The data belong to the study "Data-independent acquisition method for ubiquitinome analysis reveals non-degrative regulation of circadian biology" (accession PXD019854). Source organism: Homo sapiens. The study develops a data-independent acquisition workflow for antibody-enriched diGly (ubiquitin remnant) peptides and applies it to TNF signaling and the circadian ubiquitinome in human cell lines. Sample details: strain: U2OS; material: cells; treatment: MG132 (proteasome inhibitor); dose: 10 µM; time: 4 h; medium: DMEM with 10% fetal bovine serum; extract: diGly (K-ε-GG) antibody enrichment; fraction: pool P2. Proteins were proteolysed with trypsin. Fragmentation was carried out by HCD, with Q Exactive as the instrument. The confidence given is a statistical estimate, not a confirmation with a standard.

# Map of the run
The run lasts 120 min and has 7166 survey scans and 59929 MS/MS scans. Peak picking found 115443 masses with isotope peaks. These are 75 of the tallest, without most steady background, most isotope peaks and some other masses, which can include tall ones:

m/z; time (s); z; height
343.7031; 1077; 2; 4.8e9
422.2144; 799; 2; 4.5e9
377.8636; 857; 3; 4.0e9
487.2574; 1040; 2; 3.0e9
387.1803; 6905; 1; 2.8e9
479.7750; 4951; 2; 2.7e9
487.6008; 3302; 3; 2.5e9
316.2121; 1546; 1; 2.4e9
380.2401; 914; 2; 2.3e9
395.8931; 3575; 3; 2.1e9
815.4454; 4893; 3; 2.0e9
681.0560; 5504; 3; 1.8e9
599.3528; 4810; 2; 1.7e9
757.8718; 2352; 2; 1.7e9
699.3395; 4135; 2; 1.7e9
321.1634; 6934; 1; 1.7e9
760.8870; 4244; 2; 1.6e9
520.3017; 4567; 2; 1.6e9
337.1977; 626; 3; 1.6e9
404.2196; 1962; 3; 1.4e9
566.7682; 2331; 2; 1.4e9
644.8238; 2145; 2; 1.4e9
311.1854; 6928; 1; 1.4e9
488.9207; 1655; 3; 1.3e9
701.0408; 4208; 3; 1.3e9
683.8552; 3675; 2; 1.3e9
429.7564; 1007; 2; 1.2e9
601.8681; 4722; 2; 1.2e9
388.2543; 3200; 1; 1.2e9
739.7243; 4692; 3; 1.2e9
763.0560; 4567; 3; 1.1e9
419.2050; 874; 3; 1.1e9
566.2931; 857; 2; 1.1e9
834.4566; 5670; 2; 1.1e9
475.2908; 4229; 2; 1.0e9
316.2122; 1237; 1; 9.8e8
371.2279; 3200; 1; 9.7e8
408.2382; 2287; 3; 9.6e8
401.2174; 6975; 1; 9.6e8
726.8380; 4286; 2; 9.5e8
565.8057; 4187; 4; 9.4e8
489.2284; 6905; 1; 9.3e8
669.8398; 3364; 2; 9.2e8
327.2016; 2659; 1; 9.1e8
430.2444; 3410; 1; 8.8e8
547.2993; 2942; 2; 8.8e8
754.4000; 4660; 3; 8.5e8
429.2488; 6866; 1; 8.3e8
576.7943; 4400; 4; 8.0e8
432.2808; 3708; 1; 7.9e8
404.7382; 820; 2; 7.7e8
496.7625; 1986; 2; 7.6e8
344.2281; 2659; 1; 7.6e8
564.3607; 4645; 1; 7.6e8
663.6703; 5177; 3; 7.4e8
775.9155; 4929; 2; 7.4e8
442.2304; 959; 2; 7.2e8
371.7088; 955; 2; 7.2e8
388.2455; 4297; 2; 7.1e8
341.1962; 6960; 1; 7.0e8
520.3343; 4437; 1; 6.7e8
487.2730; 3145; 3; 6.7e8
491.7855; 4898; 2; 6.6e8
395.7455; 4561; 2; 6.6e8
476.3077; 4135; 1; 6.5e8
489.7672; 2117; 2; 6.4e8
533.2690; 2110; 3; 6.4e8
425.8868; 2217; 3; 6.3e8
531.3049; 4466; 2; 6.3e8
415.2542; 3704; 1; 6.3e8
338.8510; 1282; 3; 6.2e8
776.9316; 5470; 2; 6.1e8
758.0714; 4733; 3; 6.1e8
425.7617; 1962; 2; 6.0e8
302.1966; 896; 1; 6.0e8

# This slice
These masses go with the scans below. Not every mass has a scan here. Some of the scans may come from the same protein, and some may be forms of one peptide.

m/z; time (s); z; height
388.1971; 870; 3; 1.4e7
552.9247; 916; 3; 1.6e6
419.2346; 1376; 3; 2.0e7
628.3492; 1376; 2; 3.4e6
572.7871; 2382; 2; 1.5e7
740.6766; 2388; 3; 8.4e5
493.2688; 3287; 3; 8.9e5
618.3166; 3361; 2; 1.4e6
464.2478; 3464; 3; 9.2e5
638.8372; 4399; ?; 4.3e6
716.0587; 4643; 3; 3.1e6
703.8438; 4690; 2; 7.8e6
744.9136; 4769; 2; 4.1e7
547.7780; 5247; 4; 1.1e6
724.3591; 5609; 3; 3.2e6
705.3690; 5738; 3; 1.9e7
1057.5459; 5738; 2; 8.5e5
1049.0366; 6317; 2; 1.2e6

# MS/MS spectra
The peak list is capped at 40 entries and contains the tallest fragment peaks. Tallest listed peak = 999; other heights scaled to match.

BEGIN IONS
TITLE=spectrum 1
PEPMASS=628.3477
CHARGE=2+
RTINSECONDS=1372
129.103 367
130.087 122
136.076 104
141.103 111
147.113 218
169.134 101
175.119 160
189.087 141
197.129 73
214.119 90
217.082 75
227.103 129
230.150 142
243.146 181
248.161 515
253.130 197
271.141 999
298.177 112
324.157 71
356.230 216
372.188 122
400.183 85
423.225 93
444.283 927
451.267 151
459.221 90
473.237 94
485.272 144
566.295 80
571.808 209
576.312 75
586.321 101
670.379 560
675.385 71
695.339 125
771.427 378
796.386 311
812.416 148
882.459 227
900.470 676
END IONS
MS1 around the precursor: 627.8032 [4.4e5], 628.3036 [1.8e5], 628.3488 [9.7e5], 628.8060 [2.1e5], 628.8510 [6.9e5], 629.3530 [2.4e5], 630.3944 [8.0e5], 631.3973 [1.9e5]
Interpretation: LK(+114.04)ETPEPVTK
Assignment confidence: very strong, 99%
What each peak is: 444.283 [y4+]; 900.470 [y8+]; 670.379 [y6+]; 248.161 [y2+]; 771.427 [y7+]; 129.103 [y1-H2O+]; 882.459 [y8-H2O+]; 147.113 [y1+]; 356.230 [b2+]; 571.808 [y9++]; 812.416 [b6+]; 485.272 [b3+]; 230.150 [y2-H2O+]; 227.103 [int PE]; 130.087 [y1-NH3+]; 372.188 [int K(+114.04)E]; 298.177 [int PVT]; 169.134 [int PV-CO]; 586.321 [b4+]; 473.237 [int K(+114.04)ET]; 423.225 [int PEPV]; 197.129 [int PV]; 324.157 [int PEP]

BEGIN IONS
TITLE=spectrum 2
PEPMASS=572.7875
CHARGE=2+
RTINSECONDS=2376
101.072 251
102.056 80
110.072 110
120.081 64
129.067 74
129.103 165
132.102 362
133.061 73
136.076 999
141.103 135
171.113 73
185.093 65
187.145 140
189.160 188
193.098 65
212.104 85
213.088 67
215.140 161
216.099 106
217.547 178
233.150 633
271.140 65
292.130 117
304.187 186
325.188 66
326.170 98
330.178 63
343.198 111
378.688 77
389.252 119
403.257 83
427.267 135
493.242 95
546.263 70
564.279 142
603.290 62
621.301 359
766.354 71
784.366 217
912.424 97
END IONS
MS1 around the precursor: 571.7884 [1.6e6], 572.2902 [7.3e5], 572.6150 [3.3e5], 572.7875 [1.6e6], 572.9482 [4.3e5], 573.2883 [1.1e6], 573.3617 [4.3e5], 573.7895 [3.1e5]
Interpretation: K(+114.04)SYAGYQTL
Assignment confidence: very strong, 99%
What each peak is: 136.076 [imm Y]; 233.150 [y2+]; 132.102 [y1+]; 621.301 [b5+]; 101.072 [imm Q]; 784.366 [b6+]; 215.140 [y2-H2O+]; 564.279 [b4+]; 292.130 [int YQ]; 343.198 [y3-H2O+]; 912.424 [b7+]; 493.242 [b3+]; 129.067 [int AG]; 766.354 [b6-H2O+]; 546.263 [b4-H2O+]; 330.178 [b2+]; 603.290 [b5-H2O+]

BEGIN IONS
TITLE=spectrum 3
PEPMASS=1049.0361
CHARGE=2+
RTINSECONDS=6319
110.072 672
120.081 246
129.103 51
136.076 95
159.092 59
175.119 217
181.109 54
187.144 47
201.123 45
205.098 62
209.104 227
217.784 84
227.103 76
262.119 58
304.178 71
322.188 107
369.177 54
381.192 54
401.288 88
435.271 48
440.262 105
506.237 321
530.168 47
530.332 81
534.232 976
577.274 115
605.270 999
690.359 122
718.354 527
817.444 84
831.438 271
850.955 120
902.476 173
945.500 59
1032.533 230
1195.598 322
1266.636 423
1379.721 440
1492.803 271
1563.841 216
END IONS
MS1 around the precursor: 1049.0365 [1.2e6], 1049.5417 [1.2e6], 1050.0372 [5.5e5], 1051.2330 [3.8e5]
Interpretation: (-17.03)-QDAVHAILAYSQSAEELLR
Assignment confidence: very strong, 99%
What each peak is: 605.270 [b6+]; 534.232 [b5+]; 110.072 [imm H]; 718.354 [b7+]; 1379.721 [y12+]; 1266.636 [y11+]; 1195.598 [y10+]; 506.237 [a5+]; 1492.803 [y13+]; 831.438 [b8+]; 1032.533 [y9+]; 209.104 [int HA]; 175.119 [y1+]; 1563.841 [y14+]; 902.476 [b9+]; 690.359 [y12++]; 850.955 [y15++]; 577.274 [a6+]; 322.188 [int HAI]; 136.076 [imm Y]; 401.288 [y3+]; 817.444 [y7+]; 530.332 [y4+]; 945.500 [y8+]; 181.109 [int HA-CO]; 435.271 [int HAIL]

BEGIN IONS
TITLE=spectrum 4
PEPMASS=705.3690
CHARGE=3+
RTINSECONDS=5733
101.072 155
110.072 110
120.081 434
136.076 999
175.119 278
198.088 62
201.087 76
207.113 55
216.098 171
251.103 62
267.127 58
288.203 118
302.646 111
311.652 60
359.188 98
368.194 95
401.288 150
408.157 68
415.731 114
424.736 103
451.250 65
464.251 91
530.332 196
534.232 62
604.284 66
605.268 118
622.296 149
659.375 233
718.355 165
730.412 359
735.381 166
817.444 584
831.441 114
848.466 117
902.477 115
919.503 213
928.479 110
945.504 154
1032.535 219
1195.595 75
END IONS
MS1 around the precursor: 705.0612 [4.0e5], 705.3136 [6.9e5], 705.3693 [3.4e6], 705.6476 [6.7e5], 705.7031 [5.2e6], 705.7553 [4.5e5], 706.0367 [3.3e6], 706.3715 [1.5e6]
Relative to scan 3, the neutral mass is about 17.03 Da heavier. Shared peaks include scan 3's y1+, y3+, y4+, y7+, y8+, y9+ and y10+. Shifted by that mass: that scan's b6+ to 622.296, b7+ to 735.381, b8+ to 848.466, b9+ to 919.503.
Interpretation: QDAVHAILAYSQSAEELLR
Assignment confidence: very strong, 99%
What each peak is: 136.076 [imm Y]; 817.444 [y7+]; 730.412 [y6+]; 175.119 [y1+]; 659.375 [y5+]; 1032.535 [y9+]; 919.503 [b9+]; 530.332 [y4+]; 216.098 [a2+]; 735.381 [b7+]; 718.355 [b7-NH3+]; 101.072 [a1+]; 945.504 [y8+]; 401.288 [y3+]; 622.296 [b6+]; 605.268 [b6-NH3+]; 288.203 [y2+]; 848.466 [b8+]; 902.477 [b9-NH3+]; 831.441 [b8-NH3+]; 415.731 [b8-H2O++]; 302.646 [b6-H2O++]; 110.072 [imm H]; 928.479 [y8-NH3+]; 424.736 [b8++]; 359.188 [b7-H2O++]; 368.194 [b7++]; 464.251 [y8-H2O++]; 201.087 [int AE]; 1195.595 [y10+]; 604.284 [b6-H2O+]; 451.250 [b9-H2O++]; 534.232 [b5-NH3+]; 251.103 [int YS]; 311.652 [b6++]; 267.127 [b5-H2O++]

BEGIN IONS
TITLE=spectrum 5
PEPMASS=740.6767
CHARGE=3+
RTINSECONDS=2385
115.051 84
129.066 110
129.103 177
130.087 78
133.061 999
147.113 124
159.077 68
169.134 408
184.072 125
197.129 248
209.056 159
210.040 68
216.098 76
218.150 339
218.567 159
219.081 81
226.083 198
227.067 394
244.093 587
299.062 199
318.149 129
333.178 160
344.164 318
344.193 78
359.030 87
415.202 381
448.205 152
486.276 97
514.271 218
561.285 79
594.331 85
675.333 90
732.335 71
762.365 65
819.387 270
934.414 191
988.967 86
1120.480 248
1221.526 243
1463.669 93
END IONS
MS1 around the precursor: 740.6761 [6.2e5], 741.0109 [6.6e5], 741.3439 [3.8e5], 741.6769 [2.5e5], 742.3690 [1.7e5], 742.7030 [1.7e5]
Interpretation: DQPVM(+15.99)AVK(+114.04)TGEDGSNLDDAK
Assignment confidence: very strong, 99%
What each peak is: 244.093 [b2+]; 169.134 [int PV-CO]; 227.067 [b2-NH3+]; 415.202 [int PVM(+15.99)A]; 218.150 [y2+]; 344.164 [int PVM(+15.99)]; 819.387 [y8+]; 1120.480 [y11+]; 197.129 [int PV]; 1221.526 [y12+]; 514.271 [int PVM(+15.99)AV]; 226.083 [b2-H2O+]; 934.414 [y9+]; 129.103 [y1-H2O+]; 333.178 [y3+]; 448.205 [y4+]; 318.149 [int VM(+15.99)A]; 147.113 [y1+]; 1463.669 [y13+]; 675.333 [y6+]; 988.967 [y18++]; 219.081 [int M(+15.99)A]; 561.285 [y5+]; 344.193 [int K(+114.04)T]; 130.087 [y1-NH3+]; 216.098 [a2+]; 732.335 [y13++]; 159.077 [int TG]; 762.365 [y7+]

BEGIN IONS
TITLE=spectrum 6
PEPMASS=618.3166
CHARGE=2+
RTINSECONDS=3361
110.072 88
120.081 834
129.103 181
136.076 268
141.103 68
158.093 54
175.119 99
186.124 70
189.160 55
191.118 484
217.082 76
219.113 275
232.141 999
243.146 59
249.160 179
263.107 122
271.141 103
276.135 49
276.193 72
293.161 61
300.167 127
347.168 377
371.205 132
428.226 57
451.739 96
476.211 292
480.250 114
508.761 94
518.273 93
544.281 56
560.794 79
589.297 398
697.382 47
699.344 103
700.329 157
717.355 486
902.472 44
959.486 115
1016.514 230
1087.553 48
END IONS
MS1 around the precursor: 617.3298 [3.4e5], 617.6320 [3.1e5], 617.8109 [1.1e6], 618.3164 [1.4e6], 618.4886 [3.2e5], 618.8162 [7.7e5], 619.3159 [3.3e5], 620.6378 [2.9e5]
Interpretation: no reliable match

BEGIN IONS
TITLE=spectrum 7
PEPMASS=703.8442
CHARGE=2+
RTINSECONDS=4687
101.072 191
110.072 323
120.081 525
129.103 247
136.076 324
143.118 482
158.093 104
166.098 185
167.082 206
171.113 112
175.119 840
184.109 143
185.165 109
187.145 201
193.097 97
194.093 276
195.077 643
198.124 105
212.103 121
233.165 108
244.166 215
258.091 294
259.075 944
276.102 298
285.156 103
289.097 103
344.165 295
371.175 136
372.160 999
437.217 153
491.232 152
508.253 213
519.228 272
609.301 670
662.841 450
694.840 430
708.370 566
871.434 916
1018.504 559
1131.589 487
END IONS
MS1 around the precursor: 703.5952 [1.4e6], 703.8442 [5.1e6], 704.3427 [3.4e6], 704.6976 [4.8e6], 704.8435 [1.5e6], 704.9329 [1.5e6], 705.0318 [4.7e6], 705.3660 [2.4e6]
Interpretation: QM(+15.99)LFYVTAFDR
Assignment confidence: very strong, 99%
What each peak is: 372.160 [b3-NH3+]; 259.075 [b2-NH3+]; 871.434 [y7+]; 175.119 [y1+]; 609.301 [y5+]; 708.370 [y6+]; 1018.504 [y8+]; 120.081 [imm F]; 1131.589 [y9+]; 694.840 [precursor-H2O++]; 136.076 [imm Y]; 276.102 [b2+]; 258.091 [b2-H2O+]; 519.228 [b4-NH3+]; 508.253 [y4+]; 101.072 [a1+]; 437.217 [y3+]; 491.232 [y4-NH3+]; 371.175 [b3-H2O+]; 212.103 [b2-CH4SO+]; 158.093 [y1-NH3+]

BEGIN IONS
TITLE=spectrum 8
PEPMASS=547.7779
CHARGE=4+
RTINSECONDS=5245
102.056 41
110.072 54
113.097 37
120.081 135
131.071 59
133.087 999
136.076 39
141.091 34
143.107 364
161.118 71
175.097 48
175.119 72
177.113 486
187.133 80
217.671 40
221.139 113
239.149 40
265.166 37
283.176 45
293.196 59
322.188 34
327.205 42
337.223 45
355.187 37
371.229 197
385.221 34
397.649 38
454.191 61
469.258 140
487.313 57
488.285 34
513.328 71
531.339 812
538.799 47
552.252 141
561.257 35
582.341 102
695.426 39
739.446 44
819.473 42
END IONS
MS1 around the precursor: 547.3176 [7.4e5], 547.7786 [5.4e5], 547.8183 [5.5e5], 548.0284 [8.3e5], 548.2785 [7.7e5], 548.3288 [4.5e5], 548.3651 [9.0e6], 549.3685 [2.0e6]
Interpretation: C(+57.02)HEHTEILTVSGELLFFR
Assignment confidence: strong, 90%
What each peak is: 552.252 [b9-H2O++]; 469.258 [y3+]; 120.081 [imm F]; 582.341 [y4+]; 175.119 [y1+]; 454.191 [b7++]; 110.072 [imm H]; 102.056 [imm E]; 695.426 [y5+]; 397.649 [b6++]; 561.257 [b9++]; 322.188 [y2+]

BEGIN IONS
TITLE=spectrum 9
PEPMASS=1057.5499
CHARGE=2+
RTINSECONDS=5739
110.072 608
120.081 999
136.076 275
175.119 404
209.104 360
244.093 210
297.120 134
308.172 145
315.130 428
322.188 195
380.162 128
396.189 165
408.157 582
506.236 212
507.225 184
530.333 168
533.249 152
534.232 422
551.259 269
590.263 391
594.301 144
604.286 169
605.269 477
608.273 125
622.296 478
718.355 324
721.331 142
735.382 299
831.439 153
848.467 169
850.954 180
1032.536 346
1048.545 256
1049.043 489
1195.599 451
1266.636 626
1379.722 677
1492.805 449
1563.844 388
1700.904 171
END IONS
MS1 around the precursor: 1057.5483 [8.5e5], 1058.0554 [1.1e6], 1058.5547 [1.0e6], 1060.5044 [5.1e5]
The same neutral mass as scan 4, at another charge and at about the same time. The peaks in common include scan 4's b6+, b7+, b8+, y1+, y4+, y9+ and y10+.
Interpretation: QDAVHAILAYSQSAEELLR
Assignment confidence: very strong, 99%
What each peak is: 1379.722 [y12+]; 1266.636 [y11+]; 110.072 [imm H]; 1049.043 [precursor-NH3++]; 622.296 [b6+]; 605.269 [b6-NH3+]; 1195.599 [y10+]; 1492.805 [y13+]; 315.130 [b3+]; 534.232 [b5-NH3+]; 175.119 [y1+]; 1563.844 [y14+]; 209.104 [int HA]; 1032.536 [y9+]; 718.355 [b7-NH3+]; 735.382 [b7+]; 136.076 [imm Y]; 551.259 [b5+]; 1048.545 [precursor-H2O++]; 244.093 [b2+]; 322.188 [int HAI]; 850.954 [y15++]; 1700.904 [y15+]; 848.467 [b8+]; 604.286 [b6-H2O+]; 530.333 [y4+]; 396.189 [b4-H2O+]; 831.439 [b8-NH3+]; 533.249 [b5-H2O+]; 308.172 [int AVH]; 594.301 [a6+]; 297.120 [b3-H2O+]

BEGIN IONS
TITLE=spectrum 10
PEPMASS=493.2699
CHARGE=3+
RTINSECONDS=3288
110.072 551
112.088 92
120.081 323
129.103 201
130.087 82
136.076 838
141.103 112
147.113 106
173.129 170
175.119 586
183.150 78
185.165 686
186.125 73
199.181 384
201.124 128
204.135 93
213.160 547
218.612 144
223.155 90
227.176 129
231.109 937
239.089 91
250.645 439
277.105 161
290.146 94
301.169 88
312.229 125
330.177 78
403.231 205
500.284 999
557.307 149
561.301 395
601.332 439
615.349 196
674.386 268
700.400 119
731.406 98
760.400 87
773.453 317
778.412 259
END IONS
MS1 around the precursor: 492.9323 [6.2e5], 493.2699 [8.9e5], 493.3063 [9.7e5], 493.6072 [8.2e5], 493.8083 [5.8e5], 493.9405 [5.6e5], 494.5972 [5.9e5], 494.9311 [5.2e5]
Interpretation: SK(+114.04)TALYVTPLDR
Assignment confidence: strong, 90%
What each peak is: 500.284 [y4+]; 136.076 [imm Y]; 175.119 [y1+]; 250.645 [y4++]; 601.332 [y5+]; 778.412 [b6+]; 403.231 [y3+]; 615.349 [b5+]; 173.129 [int VT-CO]; 201.124 [int VT]; 700.400 [y6+]; 290.146 [y2+]; 112.088 [imm R-NH3]; 301.169 [y5++]; 760.400 [b6-H2O+]; 330.177 [b2+]
Further peaks fit a co-eluting peptide: LVVLGSGGVGK, charge 2, m/z 493.31; its peaks: 147.113 [y1+]; 204.135 [y2+]; 213.160 [b2+]; 312.229 [b3+]; 561.301 [y7+]; 674.386 [y8+]; 773.453 [y9+]

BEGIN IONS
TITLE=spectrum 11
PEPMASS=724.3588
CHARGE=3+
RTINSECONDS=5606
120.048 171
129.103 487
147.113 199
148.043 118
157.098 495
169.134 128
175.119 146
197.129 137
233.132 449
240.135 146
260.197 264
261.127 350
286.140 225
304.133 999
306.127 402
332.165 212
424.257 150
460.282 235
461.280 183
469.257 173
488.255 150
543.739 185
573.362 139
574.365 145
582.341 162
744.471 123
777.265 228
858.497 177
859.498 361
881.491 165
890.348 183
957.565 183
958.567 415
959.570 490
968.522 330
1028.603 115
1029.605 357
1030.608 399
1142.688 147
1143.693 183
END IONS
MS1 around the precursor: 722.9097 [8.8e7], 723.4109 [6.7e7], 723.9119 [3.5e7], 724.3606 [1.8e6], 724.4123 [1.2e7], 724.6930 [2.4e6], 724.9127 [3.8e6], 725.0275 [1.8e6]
Interpretation: C(+39.99)HEHTEILTVSGELLFFR
Assignment confidence: very weak, 35%
Lower-ranked matches: none of these, moderate, 65%
What each peak is: 968.522 [y8+]; 777.265 [b6+]; 543.739 [b9-H2O++]; 890.348 [b7+]; 469.257 [y3+]; 881.491 [y7+]; 582.341 [y4+]; 175.119 [y1+]

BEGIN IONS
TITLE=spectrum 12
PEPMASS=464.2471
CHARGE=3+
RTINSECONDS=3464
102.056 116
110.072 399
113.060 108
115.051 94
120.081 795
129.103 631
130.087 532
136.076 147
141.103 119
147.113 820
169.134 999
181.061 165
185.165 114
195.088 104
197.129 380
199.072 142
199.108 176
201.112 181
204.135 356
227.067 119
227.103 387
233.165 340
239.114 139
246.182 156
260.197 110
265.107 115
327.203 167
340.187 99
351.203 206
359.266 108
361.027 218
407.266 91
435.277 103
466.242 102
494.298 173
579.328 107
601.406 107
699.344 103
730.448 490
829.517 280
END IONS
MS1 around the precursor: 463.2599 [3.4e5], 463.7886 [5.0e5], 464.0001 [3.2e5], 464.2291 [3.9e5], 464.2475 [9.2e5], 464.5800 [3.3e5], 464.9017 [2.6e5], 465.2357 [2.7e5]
Interpretation: EDPELAK(+114.04)SFIK
Assignment confidence: strong, 90%
What each peak is: 147.113 [y1+]; 120.081 [imm F]; 129.103 [y1-H2O+]; 130.087 [y1-NH3+]; 204.135 [y3++]; 494.298 [y4+]; 227.067 [b2-H2O+]; 102.056 [a1+]; 260.197 [y2+]; 340.187 [int PEL]; 407.266 [y3+]

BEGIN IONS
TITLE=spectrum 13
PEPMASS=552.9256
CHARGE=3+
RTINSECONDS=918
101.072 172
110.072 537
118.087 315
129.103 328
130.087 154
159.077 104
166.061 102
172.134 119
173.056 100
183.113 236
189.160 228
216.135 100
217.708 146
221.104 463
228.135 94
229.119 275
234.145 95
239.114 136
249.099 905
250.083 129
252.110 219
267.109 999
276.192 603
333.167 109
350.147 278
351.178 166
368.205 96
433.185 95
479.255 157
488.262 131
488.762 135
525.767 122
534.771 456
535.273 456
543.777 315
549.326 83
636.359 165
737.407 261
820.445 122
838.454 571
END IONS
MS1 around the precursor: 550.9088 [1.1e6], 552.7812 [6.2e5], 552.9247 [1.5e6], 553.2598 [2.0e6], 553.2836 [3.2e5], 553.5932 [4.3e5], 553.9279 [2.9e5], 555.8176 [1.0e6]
Interpretation: HNVK(+114.04)QASDSGTGDQV
Assignment confidence: weak, 60%
Lower-ranked matches: none of these, weak, 40%
What each peak is: 110.072 [imm H]; 118.087 [y1+]; 229.119 [y2-NH3+]; 252.110 [b2+]; 101.072 [imm Q]; 351.178 [b3+]; 333.167 [b3-H2O+]; 228.135 [y2-H2O+]

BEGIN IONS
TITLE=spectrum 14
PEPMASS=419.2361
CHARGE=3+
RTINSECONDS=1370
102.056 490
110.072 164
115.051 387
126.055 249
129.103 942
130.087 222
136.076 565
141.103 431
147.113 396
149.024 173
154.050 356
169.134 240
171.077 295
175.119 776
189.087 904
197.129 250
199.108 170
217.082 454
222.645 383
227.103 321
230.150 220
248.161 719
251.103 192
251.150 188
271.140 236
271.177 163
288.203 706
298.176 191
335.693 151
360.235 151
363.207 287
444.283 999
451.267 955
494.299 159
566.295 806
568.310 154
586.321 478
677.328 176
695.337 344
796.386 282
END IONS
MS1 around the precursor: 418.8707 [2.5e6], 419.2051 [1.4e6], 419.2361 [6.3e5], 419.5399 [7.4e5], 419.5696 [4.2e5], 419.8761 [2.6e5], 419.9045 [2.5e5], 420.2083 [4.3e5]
Same neutral mass as scan 1, at another charge and at about the same time. Recurring here: that scan's b4+, y1+, y2+ and y4+.
Interpretation: LK(+114.04)ETPEPVTK
Assignment confidence: strong, 90%
What each peak is: 444.283 [y4+]; 129.103 [y1-H2O+]; 248.161 [y2+]; 102.056 [imm E]; 586.321 [b4+]; 147.113 [y1+]; 222.645 [y4++]; 130.087 [y1-NH3+]; 230.150 [y2-H2O+]; 298.176 [int PVT]; 568.310 [b4-H2O+]; 335.693 [y6++]

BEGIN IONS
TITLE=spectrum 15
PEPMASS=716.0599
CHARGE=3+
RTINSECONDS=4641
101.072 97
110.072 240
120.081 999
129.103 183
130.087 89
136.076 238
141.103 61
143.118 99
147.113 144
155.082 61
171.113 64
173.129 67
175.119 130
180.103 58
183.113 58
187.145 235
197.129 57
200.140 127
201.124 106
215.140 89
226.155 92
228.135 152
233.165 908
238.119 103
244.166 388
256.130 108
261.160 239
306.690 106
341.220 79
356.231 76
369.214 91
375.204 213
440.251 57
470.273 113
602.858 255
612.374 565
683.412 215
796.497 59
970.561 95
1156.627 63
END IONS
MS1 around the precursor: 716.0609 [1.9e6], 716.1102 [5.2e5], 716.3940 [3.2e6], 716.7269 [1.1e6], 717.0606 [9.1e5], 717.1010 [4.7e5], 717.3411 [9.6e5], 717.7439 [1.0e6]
Interpretation: FINLK(+114.04)IM(+15.99)GESSLAPGTLPK
Assignment confidence: very strong, 99%
What each peak is: 120.081 [imm F]; 233.165 [a2+]; 612.374 [y6+]; 244.166 [y2+]; 261.160 [b2+]; 187.145 [int TL-CO]; 683.412 [y7+]; 375.204 [b3+]; 129.103 [y1-H2O+]; 228.135 [int IN]; 147.113 [y1+]; 200.140 [int IN-CO]; 470.273 [b4-H2O+]; 256.130 [int PGT]; 201.124 [int SL]; 306.690 [y6++]; 238.119 [int PGT-H2O]; 970.561 [y10+]; 226.155 [y2-H2O+]; 369.214 [int SLAP]; 130.087 [y1-NH3+]; 215.140 [int TL]; 341.220 [int INL]; 356.231 [int LK(+114.04)]; 173.129 [int SL-CO]; 1156.627 [y12+]; 155.082 [int PG]; 796.497 [y8+]; 183.113 [int SL-H2O]; 197.129 [int TL-H2O]

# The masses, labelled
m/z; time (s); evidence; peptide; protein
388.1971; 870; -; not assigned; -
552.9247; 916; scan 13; HNVK(+114.04)QASDSGTGDQV (uncertain); C3orf38, if the peptide is right
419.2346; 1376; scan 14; LK(+114.04)ETPEPVTK; C3orf38
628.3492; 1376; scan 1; LK(+114.04)ETPEPVTK; C3orf38
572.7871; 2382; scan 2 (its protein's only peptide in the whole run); K(+114.04)SYAGYQTL; LAMP2 (rests on one peptide)
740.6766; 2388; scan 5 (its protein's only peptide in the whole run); DQPVM(+15.99)AVK(+114.04)TGEDGSNLDDAK; FANCE (rests on one peptide)
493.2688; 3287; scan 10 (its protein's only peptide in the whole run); SK(+114.04)TALYVTPLDR; CGGBP1 (rests on one peptide)
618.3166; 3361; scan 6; not assigned; -
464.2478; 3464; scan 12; EDPELAK(+114.04)SFIK; TRIP12
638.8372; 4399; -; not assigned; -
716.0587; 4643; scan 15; FINLK(+114.04)IM(+15.99)GESSLAPGTLPK; C3orf38
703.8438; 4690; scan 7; QM(+15.99)LFYVTAFDR; TRIP12
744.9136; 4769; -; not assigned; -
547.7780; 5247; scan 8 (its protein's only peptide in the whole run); C(+57.02)HEHTEILTVSGELLFFR; MCTS2 (rests on one peptide)
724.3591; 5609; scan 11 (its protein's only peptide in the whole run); C(+39.99)HEHTEILTVSGELLFFR (only a guess); MCTS2, if the peptide is right (rests on one peptide)
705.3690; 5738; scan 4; QDAVHAILAYSQSAEELLR; C3orf38
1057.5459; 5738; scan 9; QDAVHAILAYSQSAEELLR; C3orf38
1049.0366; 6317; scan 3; (-17.03)-QDAVHAILAYSQSAEELLR; C3orf38

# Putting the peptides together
- Scans 1, 3, 4, 9, 14 and 15: 3 peptides of Uncharacterized protein C3orf38 (C3orf38, Q5JPI3). These scans cover residues 44-62, 107-116 and 270-288 of its 329 residues. Scan 13 may belong here too.
- Scans 7 and 12: 2 peptides of E3 ubiquitin-protein ligase TRIP12 (TRIP12, Q14669). These scans cover residues 826-836 and 1548-1558 of its 1992 residues.